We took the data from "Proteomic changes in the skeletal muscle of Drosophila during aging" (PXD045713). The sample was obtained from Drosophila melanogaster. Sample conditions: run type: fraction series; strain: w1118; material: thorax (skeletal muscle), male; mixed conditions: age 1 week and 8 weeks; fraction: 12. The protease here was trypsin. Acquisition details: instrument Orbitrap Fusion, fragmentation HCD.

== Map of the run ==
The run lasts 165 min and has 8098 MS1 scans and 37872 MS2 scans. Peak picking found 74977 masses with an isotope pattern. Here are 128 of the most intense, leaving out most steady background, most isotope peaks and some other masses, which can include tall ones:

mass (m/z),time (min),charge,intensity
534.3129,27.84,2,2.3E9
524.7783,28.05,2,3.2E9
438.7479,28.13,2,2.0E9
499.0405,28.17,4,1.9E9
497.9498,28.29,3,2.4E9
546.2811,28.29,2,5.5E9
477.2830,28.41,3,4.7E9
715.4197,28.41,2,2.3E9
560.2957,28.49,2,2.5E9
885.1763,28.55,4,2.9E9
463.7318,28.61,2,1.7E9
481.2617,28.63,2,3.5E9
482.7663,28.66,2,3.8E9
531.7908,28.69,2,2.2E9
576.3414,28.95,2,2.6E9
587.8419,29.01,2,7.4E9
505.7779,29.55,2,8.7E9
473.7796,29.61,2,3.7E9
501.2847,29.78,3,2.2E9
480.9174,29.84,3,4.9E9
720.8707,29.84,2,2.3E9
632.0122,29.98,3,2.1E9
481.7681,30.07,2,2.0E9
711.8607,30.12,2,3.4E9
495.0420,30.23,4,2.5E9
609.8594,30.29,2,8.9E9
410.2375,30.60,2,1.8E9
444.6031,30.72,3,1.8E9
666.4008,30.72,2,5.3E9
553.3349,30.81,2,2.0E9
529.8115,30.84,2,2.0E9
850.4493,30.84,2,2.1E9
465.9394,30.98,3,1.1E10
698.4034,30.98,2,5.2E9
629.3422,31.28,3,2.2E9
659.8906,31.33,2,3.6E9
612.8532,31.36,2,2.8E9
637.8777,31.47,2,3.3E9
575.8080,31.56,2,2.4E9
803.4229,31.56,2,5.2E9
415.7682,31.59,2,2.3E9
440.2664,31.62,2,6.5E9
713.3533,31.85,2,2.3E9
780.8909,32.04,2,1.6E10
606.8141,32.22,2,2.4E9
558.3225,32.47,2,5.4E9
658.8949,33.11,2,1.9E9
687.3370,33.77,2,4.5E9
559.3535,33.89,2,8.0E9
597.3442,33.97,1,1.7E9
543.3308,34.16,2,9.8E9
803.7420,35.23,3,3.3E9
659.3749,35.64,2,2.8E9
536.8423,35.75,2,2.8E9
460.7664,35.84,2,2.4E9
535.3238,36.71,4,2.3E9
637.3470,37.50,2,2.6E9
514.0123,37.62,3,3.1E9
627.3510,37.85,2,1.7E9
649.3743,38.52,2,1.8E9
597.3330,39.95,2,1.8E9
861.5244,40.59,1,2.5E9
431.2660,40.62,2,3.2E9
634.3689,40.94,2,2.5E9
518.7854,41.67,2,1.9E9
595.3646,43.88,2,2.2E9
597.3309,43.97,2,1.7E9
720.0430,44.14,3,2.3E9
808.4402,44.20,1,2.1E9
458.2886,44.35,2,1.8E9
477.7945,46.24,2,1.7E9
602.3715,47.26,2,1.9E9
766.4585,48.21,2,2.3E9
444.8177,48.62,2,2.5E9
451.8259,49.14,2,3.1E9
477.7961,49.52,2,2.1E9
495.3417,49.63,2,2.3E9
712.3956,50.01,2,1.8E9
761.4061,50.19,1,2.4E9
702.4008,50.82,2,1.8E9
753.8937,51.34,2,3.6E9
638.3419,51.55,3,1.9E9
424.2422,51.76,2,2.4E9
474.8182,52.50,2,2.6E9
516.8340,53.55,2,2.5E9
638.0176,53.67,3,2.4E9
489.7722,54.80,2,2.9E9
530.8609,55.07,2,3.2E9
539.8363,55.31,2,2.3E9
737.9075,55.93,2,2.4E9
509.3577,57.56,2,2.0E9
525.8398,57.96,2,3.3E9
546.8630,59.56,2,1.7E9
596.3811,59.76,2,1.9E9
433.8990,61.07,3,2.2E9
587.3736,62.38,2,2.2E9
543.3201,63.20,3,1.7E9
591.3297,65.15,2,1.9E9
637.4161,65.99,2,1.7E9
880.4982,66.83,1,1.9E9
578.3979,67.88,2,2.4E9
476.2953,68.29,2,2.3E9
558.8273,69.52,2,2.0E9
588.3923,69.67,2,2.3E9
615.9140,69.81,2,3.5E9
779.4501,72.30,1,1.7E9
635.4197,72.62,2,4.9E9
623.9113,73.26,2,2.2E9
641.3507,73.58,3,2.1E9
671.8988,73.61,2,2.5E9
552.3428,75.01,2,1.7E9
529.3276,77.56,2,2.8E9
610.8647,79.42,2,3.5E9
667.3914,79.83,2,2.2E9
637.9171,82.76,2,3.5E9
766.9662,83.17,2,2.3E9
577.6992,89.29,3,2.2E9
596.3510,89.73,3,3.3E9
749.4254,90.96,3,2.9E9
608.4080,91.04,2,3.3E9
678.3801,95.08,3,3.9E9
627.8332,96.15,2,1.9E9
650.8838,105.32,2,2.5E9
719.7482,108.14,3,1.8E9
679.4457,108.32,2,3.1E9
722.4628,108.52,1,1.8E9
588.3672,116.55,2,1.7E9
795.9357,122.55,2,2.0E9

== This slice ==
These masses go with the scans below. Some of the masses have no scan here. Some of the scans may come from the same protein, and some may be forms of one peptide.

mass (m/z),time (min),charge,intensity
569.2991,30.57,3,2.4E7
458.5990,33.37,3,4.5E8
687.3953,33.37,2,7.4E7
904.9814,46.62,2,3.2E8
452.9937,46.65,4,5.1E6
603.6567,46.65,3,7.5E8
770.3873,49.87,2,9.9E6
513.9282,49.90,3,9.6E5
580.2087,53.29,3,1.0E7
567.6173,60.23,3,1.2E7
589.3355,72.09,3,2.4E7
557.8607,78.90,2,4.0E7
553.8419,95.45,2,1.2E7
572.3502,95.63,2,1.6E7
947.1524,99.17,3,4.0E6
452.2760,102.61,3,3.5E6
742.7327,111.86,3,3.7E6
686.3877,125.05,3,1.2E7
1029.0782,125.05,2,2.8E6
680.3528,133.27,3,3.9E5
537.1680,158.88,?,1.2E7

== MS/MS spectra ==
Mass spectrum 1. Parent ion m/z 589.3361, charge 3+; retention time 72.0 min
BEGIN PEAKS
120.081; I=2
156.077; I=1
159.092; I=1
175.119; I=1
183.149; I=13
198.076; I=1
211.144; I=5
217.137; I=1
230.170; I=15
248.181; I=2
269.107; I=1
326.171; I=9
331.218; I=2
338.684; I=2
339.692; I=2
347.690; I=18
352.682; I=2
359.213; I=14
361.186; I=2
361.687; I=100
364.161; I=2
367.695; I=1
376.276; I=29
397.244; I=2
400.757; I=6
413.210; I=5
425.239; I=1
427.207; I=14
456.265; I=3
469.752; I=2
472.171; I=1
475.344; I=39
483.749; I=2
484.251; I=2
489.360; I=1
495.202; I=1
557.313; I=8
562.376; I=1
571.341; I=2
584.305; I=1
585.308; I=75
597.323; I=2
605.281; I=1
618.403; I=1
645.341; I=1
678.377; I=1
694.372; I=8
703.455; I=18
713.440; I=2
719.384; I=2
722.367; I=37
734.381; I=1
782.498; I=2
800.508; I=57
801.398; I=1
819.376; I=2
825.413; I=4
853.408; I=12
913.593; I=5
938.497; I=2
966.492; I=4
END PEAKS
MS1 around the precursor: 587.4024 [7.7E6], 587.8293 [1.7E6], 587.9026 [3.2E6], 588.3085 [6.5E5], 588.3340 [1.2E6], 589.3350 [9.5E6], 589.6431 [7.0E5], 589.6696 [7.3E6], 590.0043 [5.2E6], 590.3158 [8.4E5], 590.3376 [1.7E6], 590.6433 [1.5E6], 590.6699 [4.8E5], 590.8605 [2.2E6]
Ions assigned: y1 +K(+229.16) 376.276, y2 +V 475.344, y4 +LD 703.455, y5 +P 800.508, y5++ 400.757, y6 +L 913.593, b1 +(+229.16)-E 359.213, b2 +P 456.265, b3 +E 585.308, b4 +H 722.367, b4++ 361.687, b5 +M 853.408, b5++ 427.207, b6 +L 966.492, b6++ 483.749, y5-H2O 782.498, b4-H2O++ 352.682, a1 331.218, a3 557.313, a4 694.372, a5 825.413, a6 938.497, internal LP-CO 183.149, internal LP 211.144, internal HM 269.107, internal PLD 326.171, internal PEH 364.161, internal PLDV 425.239, internal PEHM 495.202, intact tag 230.170, b6++ isotope 484.251
Sequence: (+229.16)-EPEHMLPLDVK(+229.16)
Reliability: almost certain
Next best: none found
Protein: carboxylesterase (alpha-Est3, Q24196)

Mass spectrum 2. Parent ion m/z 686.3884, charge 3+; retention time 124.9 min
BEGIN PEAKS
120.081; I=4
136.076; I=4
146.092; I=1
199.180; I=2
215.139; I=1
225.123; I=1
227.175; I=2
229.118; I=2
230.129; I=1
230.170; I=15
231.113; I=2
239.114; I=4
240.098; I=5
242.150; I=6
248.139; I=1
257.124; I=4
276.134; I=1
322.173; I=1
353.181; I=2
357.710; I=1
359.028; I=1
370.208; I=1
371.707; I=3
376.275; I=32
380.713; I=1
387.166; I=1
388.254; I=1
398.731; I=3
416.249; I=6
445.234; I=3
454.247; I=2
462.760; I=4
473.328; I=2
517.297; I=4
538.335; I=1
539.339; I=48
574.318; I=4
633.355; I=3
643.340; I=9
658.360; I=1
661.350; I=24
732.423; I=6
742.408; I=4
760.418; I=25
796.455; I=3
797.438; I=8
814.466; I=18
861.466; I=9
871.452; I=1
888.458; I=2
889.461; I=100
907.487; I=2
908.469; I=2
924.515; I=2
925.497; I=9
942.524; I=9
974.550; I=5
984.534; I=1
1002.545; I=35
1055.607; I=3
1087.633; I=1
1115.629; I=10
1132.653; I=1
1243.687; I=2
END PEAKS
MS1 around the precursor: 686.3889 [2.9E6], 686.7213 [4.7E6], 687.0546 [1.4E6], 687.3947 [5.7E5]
Ions assigned: y1 +K(+229.16) 376.275, y2 +Y 539.339, y4 +QF 814.466, y5 +Q 942.524, y6 +L 1055.607, b1 +(+229.16)-W 416.249, b2 +T 517.297, b3 +G 574.318, b4 +S 661.350, b5 +V 760.418, b6 +E 889.461, b7 +I 1002.545, b8 +L 1115.629, b9 +Q 1243.687, y4-H2O 796.455, y4-NH3 797.438, y5-NH3 925.497, b4-H2O 643.340, b6-H2O 871.452, b7-H2O 984.534, a1 388.254, a4 633.355, a5 732.423, a6 861.466, a7 974.550, a8 1087.633, internal IL-CO 199.180, internal IL 227.175, internal VE 229.118, internal LQ 242.150, internal QF-CO 248.139, internal QQ 257.124, internal QF 276.134, internal LQQ 370.208, immonium F 120.081, immonium Y 136.076, intact tag 230.170
Sequence: (+229.16)-WTGSVEILQQFYK(+229.16)
Reliability: almost certain
Next best: none found
Protein: protein-glutamine gamma-glutamyltransferase (Tg, Q9VLU2)

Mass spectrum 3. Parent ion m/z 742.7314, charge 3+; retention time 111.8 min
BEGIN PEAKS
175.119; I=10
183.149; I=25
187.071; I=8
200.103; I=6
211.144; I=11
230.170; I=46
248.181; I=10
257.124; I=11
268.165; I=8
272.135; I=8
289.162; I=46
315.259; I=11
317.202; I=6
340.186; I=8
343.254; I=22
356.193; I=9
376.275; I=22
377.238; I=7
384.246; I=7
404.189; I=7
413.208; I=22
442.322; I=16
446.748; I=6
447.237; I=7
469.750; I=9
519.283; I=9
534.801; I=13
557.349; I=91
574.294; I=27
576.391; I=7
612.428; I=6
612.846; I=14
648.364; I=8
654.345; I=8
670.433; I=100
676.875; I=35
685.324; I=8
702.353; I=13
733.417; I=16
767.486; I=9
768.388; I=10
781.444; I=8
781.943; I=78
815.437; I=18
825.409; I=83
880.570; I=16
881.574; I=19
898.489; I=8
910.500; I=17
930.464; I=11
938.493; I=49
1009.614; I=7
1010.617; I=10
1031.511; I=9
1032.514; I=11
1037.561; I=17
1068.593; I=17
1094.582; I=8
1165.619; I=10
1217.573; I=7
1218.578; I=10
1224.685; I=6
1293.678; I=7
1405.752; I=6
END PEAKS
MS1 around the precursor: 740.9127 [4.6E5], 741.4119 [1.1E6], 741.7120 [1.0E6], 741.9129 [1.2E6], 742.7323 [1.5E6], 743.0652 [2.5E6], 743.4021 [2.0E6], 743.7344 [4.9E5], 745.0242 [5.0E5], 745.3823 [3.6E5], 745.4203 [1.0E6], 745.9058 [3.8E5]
Ions assigned: y1 +R 175.119, y2 +N 289.162, y3 +D 404.189, y5 +GL 574.294, y6 +Q 702.353, y7 +L 815.437, y8 +D 930.464, y9 +T 1031.511, y11 +GE 1217.573, b1 +(+229.16)-L 343.254, b2 +V 442.322, b3 +D 557.349, b4 +L 670.433, b5 +P 767.486, b6 +L 880.570, b7 +E 1009.614, y2-NH3 272.135, y6-NH3 685.324, a1 315.259, internal PLE 340.186, intact tag 230.170
Sequence: (+229.16)-LVDLPLEGETDLQGLDNR
Reliability: almost certain
Next best: none found
Protein: FI12406p (l(2)05287, Q9VIG1)

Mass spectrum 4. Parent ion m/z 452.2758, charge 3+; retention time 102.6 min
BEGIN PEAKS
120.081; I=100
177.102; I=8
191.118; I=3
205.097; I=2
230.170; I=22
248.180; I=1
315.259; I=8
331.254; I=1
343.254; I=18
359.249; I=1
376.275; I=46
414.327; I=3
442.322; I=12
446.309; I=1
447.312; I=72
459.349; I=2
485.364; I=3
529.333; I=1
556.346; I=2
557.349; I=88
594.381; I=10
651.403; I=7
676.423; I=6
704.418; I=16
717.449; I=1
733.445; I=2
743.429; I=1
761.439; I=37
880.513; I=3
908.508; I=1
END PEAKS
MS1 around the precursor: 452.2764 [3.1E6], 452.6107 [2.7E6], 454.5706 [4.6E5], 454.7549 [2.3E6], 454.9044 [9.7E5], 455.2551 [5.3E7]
Ions assigned: y1 +K(+229.16) 376.275, y2 +A 447.312, y3 +F 594.381, y4 +G 651.403, b1 +(+229.16)-I 343.254, b2 +V 442.322, b3 +D 557.349, b4 +F 704.418, b5 +G 761.439, b6 +F 908.508, y1-NH3 359.249, b5-H2O 743.429, a1 315.259, a2 414.327, a4 676.423, a5 733.445, a6 880.513, internal FG-CO 177.102, internal FG 205.097, immonium F 120.081, intact tag 230.170
Sequence: (+229.16)-IVDFGFAK(+229.16)
Reliability: about even
Next best: (+229.16)-LVDFGFAK(+229.16) (about even)
Protein: cGMP-dependent protein kinase, isozyme 1 (Pkg21D, Q03042) (or a close relative)

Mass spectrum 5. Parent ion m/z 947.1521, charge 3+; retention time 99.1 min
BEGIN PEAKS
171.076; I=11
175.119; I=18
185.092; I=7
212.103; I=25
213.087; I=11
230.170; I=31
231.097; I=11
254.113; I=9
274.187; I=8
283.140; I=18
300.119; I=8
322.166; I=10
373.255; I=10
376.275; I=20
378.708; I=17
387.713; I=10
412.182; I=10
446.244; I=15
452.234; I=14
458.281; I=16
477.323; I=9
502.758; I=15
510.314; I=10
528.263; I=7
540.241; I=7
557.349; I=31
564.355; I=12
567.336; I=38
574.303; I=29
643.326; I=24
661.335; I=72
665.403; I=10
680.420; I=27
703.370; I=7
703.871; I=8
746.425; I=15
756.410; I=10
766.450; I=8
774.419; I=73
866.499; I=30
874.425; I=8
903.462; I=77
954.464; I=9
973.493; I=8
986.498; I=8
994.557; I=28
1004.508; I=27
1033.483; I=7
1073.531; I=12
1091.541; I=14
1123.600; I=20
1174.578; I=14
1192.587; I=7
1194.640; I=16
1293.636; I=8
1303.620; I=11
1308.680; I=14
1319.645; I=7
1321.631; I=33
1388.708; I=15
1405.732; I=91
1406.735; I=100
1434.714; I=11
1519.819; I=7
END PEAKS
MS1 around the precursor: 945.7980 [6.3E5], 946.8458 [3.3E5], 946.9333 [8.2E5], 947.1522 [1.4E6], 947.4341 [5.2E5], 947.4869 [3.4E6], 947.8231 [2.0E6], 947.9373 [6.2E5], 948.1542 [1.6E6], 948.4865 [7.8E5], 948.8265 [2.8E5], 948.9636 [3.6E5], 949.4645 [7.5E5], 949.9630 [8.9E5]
Ions assigned: y1 +R 175.119, y2 +V 274.187, y3 +V 373.255, y4 +H 510.314, y5 +G 567.336, y6 +L 680.420, y7 +W 866.499, y8 +Q 994.557, y9 +E 1123.600, y10 +A 1194.640, y11 +N 1308.680, y12 +P 1405.732, y12++ 703.370, b2 +(+229.16)-SE 446.244, b3 +Q 574.303, b4 +S 661.335, b5 +I 774.419, b6 +E 903.462, b7 +T 1004.508, b8 +S 1091.541, b9 +T 1192.587, b10 +E 1321.631, b11 +L 1434.714, y12-NH3 1388.708, b4-H2O 643.326, b5-H2O 756.410, b7-H2O 986.498, b8-H2O 1073.531, b9-H2O 1174.578, b10-H2O 1303.620, a5 746.425, a10 1293.636, internal PN 212.103, internal ET-H2O 213.087, internal ET 231.097, internal PNA 283.140, internal PNAE 412.182, internal PNAEQ 540.241, intact tag 230.170, y12++ isotope 703.871, y12 isotope 1406.735
Sequence: (+229.16)-SEQSIETSTELPNAEQWLGHVVR
Reliability: almost certain
Next best: none found
Protein: Protein numb (numb, P16554)

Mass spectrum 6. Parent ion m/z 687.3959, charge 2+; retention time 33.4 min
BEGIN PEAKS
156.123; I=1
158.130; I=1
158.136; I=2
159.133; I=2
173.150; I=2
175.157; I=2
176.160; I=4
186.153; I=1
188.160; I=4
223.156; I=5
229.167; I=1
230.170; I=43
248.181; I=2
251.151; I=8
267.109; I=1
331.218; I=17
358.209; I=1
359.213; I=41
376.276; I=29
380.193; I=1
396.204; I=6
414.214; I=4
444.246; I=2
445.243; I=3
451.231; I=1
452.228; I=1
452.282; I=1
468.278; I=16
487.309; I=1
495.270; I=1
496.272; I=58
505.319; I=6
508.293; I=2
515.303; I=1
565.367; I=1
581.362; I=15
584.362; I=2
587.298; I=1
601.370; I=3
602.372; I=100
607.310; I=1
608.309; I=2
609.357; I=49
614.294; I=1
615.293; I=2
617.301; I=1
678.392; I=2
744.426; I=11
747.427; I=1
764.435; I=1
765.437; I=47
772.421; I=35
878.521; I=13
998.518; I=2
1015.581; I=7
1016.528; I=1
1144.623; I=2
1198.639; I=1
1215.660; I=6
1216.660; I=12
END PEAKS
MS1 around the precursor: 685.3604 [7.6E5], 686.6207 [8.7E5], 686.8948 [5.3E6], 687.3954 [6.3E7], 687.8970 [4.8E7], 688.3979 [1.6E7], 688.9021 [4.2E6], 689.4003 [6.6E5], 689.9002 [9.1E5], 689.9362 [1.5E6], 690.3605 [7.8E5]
Ions assigned: y1 +K(+229.16) 376.276, y2 +E 505.319, y3 +P 602.372, y4 +Y 765.437, y5 +L 878.521, y6 +H 1015.581, y6++ 508.293, b1 +(+229.16)-E 359.213, b2 +H 496.272, b3 +L 609.357, b4 +Y 772.421, b6 +PE 998.518, y2-H2O 487.309, y3-H2O 584.362, y4-H2O 747.427, a1 331.218, a2 468.278, a3 581.362, a4 744.426, prec-H2O++ 678.392, internal HL-CO 223.156, internal HL 251.151, internal HLY 414.214, intact tag 230.170
Sequence: (+229.16)-EHLYPEK(+229.16)
Reliability: almost certain
Next best: none found
Protein: Short-chain specific acyl-CoA dehydrogenase, mitochondrial (Arc42, Q9VDT1)

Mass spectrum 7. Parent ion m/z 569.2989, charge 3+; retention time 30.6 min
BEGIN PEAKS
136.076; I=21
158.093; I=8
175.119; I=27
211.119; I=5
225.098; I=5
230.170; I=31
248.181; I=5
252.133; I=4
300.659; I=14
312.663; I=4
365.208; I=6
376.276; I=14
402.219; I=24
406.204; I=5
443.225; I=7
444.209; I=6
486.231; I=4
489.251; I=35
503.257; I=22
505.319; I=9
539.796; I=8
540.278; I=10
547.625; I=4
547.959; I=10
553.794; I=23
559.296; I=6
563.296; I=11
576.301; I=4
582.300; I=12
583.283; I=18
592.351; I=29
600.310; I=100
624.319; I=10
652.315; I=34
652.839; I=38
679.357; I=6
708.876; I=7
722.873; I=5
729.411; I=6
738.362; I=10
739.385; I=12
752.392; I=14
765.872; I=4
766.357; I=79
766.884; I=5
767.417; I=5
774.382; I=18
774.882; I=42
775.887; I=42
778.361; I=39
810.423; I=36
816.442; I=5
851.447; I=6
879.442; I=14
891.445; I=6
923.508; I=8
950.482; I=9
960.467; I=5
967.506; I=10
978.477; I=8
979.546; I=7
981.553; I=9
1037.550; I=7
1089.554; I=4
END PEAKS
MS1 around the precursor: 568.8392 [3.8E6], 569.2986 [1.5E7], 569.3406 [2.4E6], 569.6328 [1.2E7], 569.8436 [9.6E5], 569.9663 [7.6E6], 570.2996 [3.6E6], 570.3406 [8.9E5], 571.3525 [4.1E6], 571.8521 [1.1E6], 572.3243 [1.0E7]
Ions assigned: y1 +R 175.119, y4 +GSS 406.204, y5 +P 503.257, y5++ 252.133, y6 +P 600.310, y6++ 300.659, y12++ 652.839, b2 +(+229.16)-GD 402.219, b3 +S 489.251, b4 +Y 652.315, b5 +N 766.357, b6 +I 879.442, b7 +A 950.482, b8++ +R 553.794, b11++ +PPG 679.357, b12++ +S 722.873, y1-NH3 158.093, y5-NH3 486.231, y6-H2O 582.300, y6-NH3 583.283, y7-NH3 739.385, y8-NH3 810.423, y9-NH3 923.508, y10-NH3 1037.550, b8-NH3 1089.554, a4 624.319, a5 738.362, a6 851.447, prec-H2O+++ 563.296, immonium Y 136.076, intact tag 230.170
Sequence: (+229.16)-GDSYNIARPPGSSR
Reliability: almost certain
Next best: none found
Protein: LD23667p (Syx7, Q7K0X9)

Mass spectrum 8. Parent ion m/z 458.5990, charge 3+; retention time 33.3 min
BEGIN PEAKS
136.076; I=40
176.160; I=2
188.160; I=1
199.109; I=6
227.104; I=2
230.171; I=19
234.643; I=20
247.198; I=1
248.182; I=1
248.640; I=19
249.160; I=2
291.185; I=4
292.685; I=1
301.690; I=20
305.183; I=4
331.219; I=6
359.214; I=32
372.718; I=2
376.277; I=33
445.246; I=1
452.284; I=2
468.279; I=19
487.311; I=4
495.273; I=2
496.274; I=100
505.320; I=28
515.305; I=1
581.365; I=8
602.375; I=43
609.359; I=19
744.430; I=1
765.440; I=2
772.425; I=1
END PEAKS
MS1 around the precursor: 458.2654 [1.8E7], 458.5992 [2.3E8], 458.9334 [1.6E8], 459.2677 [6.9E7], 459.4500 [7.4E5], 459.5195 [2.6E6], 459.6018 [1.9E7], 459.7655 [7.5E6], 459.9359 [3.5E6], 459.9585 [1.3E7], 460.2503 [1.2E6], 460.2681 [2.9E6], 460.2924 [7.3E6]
Same neutral mass as scan 6, at another charge and at about the same time. Shared peaks include scan 6's b1, b2, b3, b4, y1, y2, y3 and y4.
Ions assigned: y1 +K(+229.16) 376.277, y2 +E 505.320, y3 +P 602.375, y3++ 301.690, y4 +Y 765.440, b1 +(+229.16)-E 359.214, b2 +H 496.274, b2++ 248.640, b3 +L 609.359, b3++ 305.183, b4 +Y 772.425, y2-H2O 487.311, y3-H2O++ 292.685, a1 331.219, a2 468.279, a3 581.365, a4 744.430, internal PE-CO 199.109, internal PE 227.104, immonium Y 136.076, intact tag 230.171
Sequence: (+229.16)-EHLYPEK(+229.16)
Reliability: almost certain
Next best: none found
Protein: Short-chain specific acyl-CoA dehydrogenase, mitochondrial (Arc42, Q9VDT1)

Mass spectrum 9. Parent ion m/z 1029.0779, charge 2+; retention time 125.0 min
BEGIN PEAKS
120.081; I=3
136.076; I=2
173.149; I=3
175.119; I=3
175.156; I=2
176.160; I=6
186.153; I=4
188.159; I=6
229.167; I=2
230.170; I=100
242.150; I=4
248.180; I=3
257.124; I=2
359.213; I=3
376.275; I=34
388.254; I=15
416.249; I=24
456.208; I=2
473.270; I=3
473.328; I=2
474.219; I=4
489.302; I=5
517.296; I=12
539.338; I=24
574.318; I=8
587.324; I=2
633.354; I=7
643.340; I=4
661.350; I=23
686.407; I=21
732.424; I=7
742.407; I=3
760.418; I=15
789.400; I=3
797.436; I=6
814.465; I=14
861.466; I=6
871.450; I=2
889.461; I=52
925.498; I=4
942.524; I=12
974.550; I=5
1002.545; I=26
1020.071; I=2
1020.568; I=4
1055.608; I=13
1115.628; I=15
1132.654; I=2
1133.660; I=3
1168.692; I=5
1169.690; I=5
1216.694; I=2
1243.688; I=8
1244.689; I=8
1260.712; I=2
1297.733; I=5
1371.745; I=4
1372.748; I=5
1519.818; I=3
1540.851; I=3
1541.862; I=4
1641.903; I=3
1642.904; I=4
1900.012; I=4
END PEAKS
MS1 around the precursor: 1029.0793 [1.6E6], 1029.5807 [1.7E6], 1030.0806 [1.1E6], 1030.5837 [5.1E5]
Same neutral mass as scan 2, in a different charge state and at about the same time. Recurring here: that scan's b7, b8, b9, y1, y2, y4, y5 and y6.
Ions assigned: y1 +K(+229.16) 376.275, y2 +Y 539.338, y3 +F 686.407, y4 +Q 814.465, y5 +Q 942.524, y6 +L 1055.608, y7 +I 1168.692, y8 +E 1297.733, y11 +GSV 1540.851, y12 +T 1641.903, b1 +(+229.16)-W 416.249, b2 +T 517.296, b3 +G 574.318, b4 +S 661.350, b5 +V 760.418, b6 +E 889.461, b7 +I 1002.545, b8 +L 1115.628, b9 +Q 1243.688, b10 +Q 1371.745, y4-NH3 797.436, y5-NH3 925.498, b4-H2O 643.340, b6-H2O 871.450, a1 388.254, a2 489.302, a4 633.354, a5 732.424, a6 861.466, a7 974.550, prec-H2O++ 1020.071, prec-NH3++ 1020.568, internal LQ 242.150, internal QQ 257.124, immonium F 120.081, immonium Y 136.076, intact tag 230.170, y7 isotope 1169.690, b9 isotope 1244.689, b10 isotope 1372.748, y11 isotope 1541.862, y12 isotope 1642.904
Sequence: (+229.16)-WTGSVEILQQFYK(+229.16)
Reliability: almost certain
Next best: none found
Protein: protein-glutamine gamma-glutamyltransferase (Tg, Q9VLU2)

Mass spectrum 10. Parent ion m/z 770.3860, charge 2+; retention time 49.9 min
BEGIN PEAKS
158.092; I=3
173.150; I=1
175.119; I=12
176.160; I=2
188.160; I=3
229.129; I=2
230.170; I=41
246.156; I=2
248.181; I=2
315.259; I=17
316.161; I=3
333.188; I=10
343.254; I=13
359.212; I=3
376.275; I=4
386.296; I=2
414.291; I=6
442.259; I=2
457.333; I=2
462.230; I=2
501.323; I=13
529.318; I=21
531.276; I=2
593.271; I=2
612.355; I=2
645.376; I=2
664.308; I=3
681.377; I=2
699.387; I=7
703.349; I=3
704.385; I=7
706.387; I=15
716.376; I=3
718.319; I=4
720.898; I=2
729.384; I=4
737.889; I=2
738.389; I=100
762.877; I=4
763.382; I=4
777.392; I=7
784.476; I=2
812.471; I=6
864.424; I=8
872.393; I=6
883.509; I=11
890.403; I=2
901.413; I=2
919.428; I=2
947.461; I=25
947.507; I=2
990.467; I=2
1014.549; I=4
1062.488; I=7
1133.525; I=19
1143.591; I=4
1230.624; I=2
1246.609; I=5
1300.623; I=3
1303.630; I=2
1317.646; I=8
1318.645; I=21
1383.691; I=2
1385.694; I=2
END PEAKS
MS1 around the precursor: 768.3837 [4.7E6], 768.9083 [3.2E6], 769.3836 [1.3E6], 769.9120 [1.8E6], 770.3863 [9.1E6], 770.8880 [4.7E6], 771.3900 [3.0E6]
Ions assigned: y1 +R 175.119, y2 +A 246.156, y3 +S 333.188, y4 +E 462.230, y5 +M 593.271, y6 +A 664.308, y7 +L 777.392, y8 +S 864.424, b1 +(+229.16)-I 343.254, b2 +A 414.291, b3 +D 529.318, b5 +M(+15.99)S 763.382, b7 +LA 947.507, y1-NH3 158.092, y2-NH3 229.129, y3-NH3 316.161, y9-CH4SO 947.461, y10-CH4SO 1062.488, y11-CH4SO 1133.525, b4-CH4SO 612.355, b5-CH4SO 699.387, b6-CH4SO 812.471, b7-CH4SO 883.509, b8-CH4SO 1014.549, b9-CH4SO 1143.591, b10-CH4SO 1230.624, a1 315.259, a2 386.296, a3 501.323, prec-CH4SO++ 738.389, intact tag 230.170
Sequence: (+229.16)-IADM(+15.99)SLAMESAR
Reliability: almost certain
Next best: none found
Protein: Short-chain specific acyl-CoA dehydrogenase, mitochondrial (Arc42, Q9VDT1)

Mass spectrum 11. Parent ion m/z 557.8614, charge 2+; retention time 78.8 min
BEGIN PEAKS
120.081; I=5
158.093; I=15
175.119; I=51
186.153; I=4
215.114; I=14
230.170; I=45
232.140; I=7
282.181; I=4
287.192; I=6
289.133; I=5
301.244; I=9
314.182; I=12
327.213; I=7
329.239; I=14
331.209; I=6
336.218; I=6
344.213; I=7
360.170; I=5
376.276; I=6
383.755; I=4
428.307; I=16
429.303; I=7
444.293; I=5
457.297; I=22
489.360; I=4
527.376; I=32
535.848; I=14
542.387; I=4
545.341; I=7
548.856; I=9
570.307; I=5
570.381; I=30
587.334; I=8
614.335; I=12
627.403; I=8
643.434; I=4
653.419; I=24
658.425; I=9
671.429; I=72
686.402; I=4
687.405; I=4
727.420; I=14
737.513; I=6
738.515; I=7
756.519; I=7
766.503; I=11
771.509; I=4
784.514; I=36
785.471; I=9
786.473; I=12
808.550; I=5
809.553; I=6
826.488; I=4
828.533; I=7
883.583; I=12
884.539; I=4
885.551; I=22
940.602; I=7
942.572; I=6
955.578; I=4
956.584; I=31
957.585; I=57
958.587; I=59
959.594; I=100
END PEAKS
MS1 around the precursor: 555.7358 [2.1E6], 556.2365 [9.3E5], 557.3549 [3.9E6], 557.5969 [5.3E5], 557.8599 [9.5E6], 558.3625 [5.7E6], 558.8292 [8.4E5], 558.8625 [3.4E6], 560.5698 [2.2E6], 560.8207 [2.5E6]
Ions assigned: y1 +R 175.119, y2 +G 232.140, y5 +SLI 545.341, y6 +I 658.425, y7 +L 771.509, b1 +(+229.16)-N 344.213, b2 +L 457.297, b3 +I 570.381, b6 +SLI 883.583, b7 +G 940.602, y1-NH3 158.093, y2-NH3 215.114, y3-H2O 327.213, a2 429.303, a3 542.387, prec-H2O++ 548.856, intact tag 230.170
Sequence: (+229.16)-NLISLIGR
Reliability: about even
Next best: none found
Protein: HDC05896 (noncoding_6153, Q6IGM3), if the peptide is right

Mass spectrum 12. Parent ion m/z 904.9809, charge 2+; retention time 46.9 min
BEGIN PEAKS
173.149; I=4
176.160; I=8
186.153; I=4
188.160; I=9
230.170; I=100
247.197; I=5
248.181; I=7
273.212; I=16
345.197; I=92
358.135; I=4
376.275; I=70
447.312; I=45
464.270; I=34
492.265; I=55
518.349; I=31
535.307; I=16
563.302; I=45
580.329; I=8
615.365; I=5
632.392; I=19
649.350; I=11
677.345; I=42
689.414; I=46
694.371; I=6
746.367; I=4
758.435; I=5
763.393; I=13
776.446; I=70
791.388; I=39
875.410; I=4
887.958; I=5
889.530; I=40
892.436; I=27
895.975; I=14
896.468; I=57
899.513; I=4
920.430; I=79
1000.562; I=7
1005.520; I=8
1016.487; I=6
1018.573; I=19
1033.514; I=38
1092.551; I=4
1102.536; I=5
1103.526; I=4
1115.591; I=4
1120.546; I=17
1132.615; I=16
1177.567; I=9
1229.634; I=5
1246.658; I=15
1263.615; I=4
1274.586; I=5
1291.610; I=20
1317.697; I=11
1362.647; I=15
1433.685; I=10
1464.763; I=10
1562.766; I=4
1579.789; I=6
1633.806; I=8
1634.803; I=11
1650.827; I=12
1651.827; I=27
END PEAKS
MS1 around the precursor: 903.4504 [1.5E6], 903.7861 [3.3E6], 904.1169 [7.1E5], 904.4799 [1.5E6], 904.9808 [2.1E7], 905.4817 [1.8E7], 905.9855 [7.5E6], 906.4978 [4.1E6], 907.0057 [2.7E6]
Ions assigned: y1 +K(+229.16) 376.275, y2 +A 447.312, y3 +A 518.349, y4 +N 632.392, y5 +G 689.414, y6 +S 776.446, y7 +L 889.530, y8 +E 1018.573, y9 +N 1132.615, y10 +N 1246.658, y11 +A 1317.697, y12 +F 1464.763, b1 +(+229.16)-D 345.197, b2 +F 492.265, b3 +A 563.302, b4 +N 677.345, b5 +N 791.388, b6 +E 920.430, b7 +L 1033.514, b8 +S 1120.546, b9 +G 1177.567, b10 +N 1291.610, b11 +A 1362.647, b12 +A 1433.685, y4-NH3 615.365, y6-H2O 758.435, y8-H2O 1000.562, y9-NH3 1115.591, y10-NH3 1229.634, b7-NH3 1016.487, b8-H2O 1102.536, b8-NH3 1103.526, b10-NH3 1274.586, a2 464.270, a3 535.307, a4 649.350, a5 763.393, a6 892.436, a7 1005.520, a8 1092.551, a10 1263.615, prec-H2O++ 895.975, prec-NH3++ 896.468, internal NNE 358.135, intact tag 230.170
Sequence: (+229.16)-DFANNELSGNAAK(+229.16)
Reliability: almost certain
Next best: none found
Protein: Short-chain specific acyl-CoA dehydrogenase, mitochondrial (Arc42, Q9VDT1)

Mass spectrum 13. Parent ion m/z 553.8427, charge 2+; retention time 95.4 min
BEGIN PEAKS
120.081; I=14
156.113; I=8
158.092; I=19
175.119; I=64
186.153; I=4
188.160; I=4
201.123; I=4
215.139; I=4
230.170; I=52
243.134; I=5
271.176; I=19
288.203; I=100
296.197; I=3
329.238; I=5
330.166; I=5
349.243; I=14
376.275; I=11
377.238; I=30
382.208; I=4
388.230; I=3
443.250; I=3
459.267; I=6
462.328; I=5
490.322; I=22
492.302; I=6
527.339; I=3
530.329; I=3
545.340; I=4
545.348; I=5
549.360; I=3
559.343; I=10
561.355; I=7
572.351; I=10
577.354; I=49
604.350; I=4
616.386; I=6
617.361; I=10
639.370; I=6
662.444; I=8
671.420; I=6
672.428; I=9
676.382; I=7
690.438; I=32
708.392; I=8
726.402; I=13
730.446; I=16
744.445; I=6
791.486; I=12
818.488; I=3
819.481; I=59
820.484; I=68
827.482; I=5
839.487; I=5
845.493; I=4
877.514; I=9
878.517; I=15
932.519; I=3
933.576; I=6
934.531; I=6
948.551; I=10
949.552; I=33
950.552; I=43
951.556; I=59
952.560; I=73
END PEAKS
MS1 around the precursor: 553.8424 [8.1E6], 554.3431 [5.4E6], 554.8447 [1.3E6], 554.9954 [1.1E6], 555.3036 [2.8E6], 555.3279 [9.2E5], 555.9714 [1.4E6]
Ions assigned: y1 +R 175.119, y2 +L 288.203, y4 +LE 530.329, y5 +S 617.361, y6 +I 730.446, b1 +(+229.16)-F 377.238, b2 +I 490.322, b3 +S 577.354, b4 +L 690.438, b5 +E 819.481, y1-NH3 158.092, y2-NH3 271.176, b3-H2O 559.343, b4-H2O 672.428, a1 349.243, a2 462.328, a3 549.360, a4 662.444, a5 791.486, internal IS 201.123, internal LE-CO 215.139, internal LE 243.134, internal SLE 330.166, internal ISLE 443.250, immonium F 120.081, intact tag 230.170
Sequence: (+229.16)-FISLELR
Reliability: about even
Next best: (+229.16)-IFSLELR (less likely); (+229.16)-IFSIELR (less likely)

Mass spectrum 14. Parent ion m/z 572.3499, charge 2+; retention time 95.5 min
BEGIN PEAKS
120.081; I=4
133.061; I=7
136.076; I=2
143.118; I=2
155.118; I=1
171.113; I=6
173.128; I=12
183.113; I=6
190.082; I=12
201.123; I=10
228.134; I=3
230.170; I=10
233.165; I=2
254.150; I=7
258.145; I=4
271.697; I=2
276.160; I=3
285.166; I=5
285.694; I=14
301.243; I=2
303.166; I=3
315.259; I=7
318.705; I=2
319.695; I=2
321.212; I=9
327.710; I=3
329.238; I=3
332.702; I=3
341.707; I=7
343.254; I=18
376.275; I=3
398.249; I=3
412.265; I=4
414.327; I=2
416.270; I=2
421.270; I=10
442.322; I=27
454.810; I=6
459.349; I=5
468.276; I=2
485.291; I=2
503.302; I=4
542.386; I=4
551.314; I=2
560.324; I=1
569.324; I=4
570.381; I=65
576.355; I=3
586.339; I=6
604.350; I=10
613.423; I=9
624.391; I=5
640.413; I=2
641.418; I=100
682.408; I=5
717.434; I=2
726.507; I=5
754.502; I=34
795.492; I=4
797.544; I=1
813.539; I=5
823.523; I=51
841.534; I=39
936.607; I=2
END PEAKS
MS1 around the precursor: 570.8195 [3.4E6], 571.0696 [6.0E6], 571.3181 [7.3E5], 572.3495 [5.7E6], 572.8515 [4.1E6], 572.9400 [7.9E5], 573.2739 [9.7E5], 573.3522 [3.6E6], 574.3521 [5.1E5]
Ions assigned: y2 +GG 133.061, y3 +G 190.082, y4 +L 303.166, b1 +(+229.16)-I 343.254, b2 +V 442.322, b3 +Q 570.381, b4 +A 641.418, b5 +L 754.502, b6 +S 841.534, b4-NH3 624.391, b6-H2O 823.523, b7-H2O 936.607, a1 315.259, a2 414.327, a3 542.386, a4 613.423, a5 726.507, a6 813.539, internal LG-CO 143.118, internal LG 171.113, internal LS-CO 173.128, internal LS-H2O 183.113, internal LS 201.123, internal VQ 228.134, internal SLG 258.145, intact tag 230.170
Sequence: (+229.16)-IVQALSLGGG
Reliability: almost certain
Next best: none found
Protein: Frequenin-1 (Frq1, P37236)

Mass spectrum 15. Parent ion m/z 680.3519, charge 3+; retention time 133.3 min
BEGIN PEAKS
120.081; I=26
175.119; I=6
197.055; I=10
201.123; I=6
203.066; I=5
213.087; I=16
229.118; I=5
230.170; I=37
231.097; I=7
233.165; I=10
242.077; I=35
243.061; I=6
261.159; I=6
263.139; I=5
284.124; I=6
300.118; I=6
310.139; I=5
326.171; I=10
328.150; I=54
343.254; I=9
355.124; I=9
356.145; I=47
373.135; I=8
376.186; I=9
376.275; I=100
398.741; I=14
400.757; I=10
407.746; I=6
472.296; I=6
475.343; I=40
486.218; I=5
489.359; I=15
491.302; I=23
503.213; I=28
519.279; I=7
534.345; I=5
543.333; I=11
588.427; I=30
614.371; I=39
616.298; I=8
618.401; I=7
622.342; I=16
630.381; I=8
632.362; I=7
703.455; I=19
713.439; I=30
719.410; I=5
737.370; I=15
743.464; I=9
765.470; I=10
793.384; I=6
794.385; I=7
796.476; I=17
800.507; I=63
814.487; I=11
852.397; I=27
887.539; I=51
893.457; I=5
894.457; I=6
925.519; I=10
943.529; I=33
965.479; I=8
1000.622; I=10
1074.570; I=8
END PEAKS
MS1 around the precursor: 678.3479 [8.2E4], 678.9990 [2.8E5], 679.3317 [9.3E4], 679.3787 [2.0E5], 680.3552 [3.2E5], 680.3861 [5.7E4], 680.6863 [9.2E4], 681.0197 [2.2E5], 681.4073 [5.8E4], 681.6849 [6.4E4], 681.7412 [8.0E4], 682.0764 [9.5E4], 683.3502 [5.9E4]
Ions assigned: y1 +K(+229.16) 376.275, y2 +D 491.302, y3 +M 622.342, y4 +D 737.370, y5 +D 852.397, y6 +I 965.479, b1 +(+229.16)-I 343.254, b2 +E 472.296, b3 +A 543.333, b4 +A 614.371, b5 +V 713.439, b6 +T 814.487, b7 +E 943.529, b8 +M 1074.570, b6-H2O 796.476, b7-H2O 925.519, intact tag 230.170
Sequence: (+229.16)-IEAAVTEMIDDMDK(+229.16)
Reliability: almost certain
Next best: none found
Protein: GEO08987p1 (Dmel\CG5323, Q7JVK8)

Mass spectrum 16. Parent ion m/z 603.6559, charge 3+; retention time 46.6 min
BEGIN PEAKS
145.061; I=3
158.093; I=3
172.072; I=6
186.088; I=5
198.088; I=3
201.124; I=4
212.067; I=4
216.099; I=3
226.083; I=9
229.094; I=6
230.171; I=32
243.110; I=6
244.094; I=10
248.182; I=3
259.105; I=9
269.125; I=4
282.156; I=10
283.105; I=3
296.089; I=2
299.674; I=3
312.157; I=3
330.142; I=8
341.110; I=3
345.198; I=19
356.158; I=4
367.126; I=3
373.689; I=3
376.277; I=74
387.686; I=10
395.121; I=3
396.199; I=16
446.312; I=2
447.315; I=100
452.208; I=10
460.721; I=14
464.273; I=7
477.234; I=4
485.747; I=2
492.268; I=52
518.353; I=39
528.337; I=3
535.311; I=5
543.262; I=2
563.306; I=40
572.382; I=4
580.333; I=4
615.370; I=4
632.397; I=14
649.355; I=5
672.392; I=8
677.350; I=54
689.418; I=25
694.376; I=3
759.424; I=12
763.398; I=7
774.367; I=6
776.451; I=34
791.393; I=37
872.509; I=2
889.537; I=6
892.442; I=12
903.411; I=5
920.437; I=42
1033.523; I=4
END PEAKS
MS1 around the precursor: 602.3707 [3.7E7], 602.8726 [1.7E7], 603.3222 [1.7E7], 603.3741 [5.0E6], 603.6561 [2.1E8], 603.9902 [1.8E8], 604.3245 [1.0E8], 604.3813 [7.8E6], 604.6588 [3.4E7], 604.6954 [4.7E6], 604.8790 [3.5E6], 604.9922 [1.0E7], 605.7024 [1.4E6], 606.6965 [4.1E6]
The same neutral mass as scan 12, at another charge and at about the same time. Recurring here: that scan's b7, y1, y2, y3, y4, y5, y6 and y7.
Ions assigned: y1 +K(+229.16) 376.277, y2 +A 447.315, y3 +A 518.353, y4 +N 632.397, y5 +G 689.418, y6 +S 776.451, y7 +L 889.537, b1 +(+229.16)-D 345.198, b2 +F 492.268, b3 +A 563.306, b4 +N 677.350, b5 +N 791.393, b6 +E 920.437, b7 +L 1033.523, y4-NH3 615.370, y5-NH3 672.392, y6-NH3 759.424, y7-NH3 872.509, b5-NH3 774.367, b6-NH3 903.411, a2 464.273, a3 535.311, a4 649.355, a5 763.398, a6 892.442, internal SG 145.061, internal AN-CO 158.093, internal GN 172.072, internal AN 186.088, internal LS 201.124, internal NE-CO 216.099, internal NE-H2O 226.083, internal NN 229.094, internal GNA 243.110, internal NE 244.094, internal SGN 259.105, internal SGNA 330.142, intact tag 230.171
Sequence: (+229.16)-DFANNELSGNAAK(+229.16)
Reliability: almost certain
Next best: none found
Protein: Short-chain specific acyl-CoA dehydrogenase, mitochondrial (Arc42, Q9VDT1)

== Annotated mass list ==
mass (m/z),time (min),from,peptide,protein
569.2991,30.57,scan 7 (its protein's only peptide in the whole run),(+229.16)-GDSYNIARPPGSSR,Syx7 (rests on one peptide)
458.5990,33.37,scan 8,(+229.16)-EHLYPEK(+229.16),Arc42
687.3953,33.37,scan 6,(+229.16)-EHLYPEK(+229.16),Arc42
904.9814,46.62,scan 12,(+229.16)-DFANNELSGNAAK(+229.16),Arc42
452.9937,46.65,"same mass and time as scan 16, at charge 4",(+229.16)-DFANNELSGNAAK(+229.16),Arc42
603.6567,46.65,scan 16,(+229.16)-DFANNELSGNAAK(+229.16),Arc42
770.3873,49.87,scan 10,(+229.16)-IADM(+15.99)SLAMESAR,Arc42
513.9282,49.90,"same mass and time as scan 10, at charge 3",(+229.16)-IADM(+15.99)SLAMESAR,Arc42
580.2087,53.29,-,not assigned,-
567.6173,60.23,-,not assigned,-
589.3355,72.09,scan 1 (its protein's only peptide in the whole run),(+229.16)-EPEHMLPLDVK(+229.16),alpha-Est3 (rests on one peptide)
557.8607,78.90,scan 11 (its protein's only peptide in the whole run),(+229.16)-NLISLIGR (uncertain),"HDC05896 (Q6IGM3), if the peptide is right (rests on one peptide)"
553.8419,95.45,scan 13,(+229.16)-FISLELR (only a guess),-
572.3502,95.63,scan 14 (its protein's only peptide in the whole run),(+229.16)-IVQALSLGGG,Frq1 (rests on one peptide)
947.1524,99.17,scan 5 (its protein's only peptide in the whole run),(+229.16)-SEQSIETSTELPNAEQWLGHVVR,numb (rests on one peptide)
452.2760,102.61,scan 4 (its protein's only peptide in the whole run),(+229.16)-IVDFGFAK(+229.16) (I or L uncertain),Pkg21D (or a close relative) (rests on one peptide)
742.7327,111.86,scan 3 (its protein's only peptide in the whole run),(+229.16)-LVDLPLEGETDLQGLDNR,FI12406p (Q9VIG1) (rests on one peptide)
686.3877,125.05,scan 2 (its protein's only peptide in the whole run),(+229.16)-WTGSVEILQQFYK(+229.16),protein-glutamine gamma-glutamyltransferase (Q9VLU2) (rests on one peptide)
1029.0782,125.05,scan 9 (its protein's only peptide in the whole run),(+229.16)-WTGSVEILQQFYK(+229.16),protein-glutamine gamma-glutamyltransferase (Q9VLU2) (rests on one peptide)
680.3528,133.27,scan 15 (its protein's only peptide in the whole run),(+229.16)-IEAAVTEMIDDMDK(+229.16),GEO08987p1 (Q7JVK8) (rests on one peptide)
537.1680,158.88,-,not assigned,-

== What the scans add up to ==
- Scans 6, 8, 10, 12 and 16: 3 peptides of Short-chain specific acyl-CoA dehydrogenase, mitochondrial (Arc42, Q9VDT1). These scans cover residues 40-52, 56-62 and 307-318 of its 405 residues.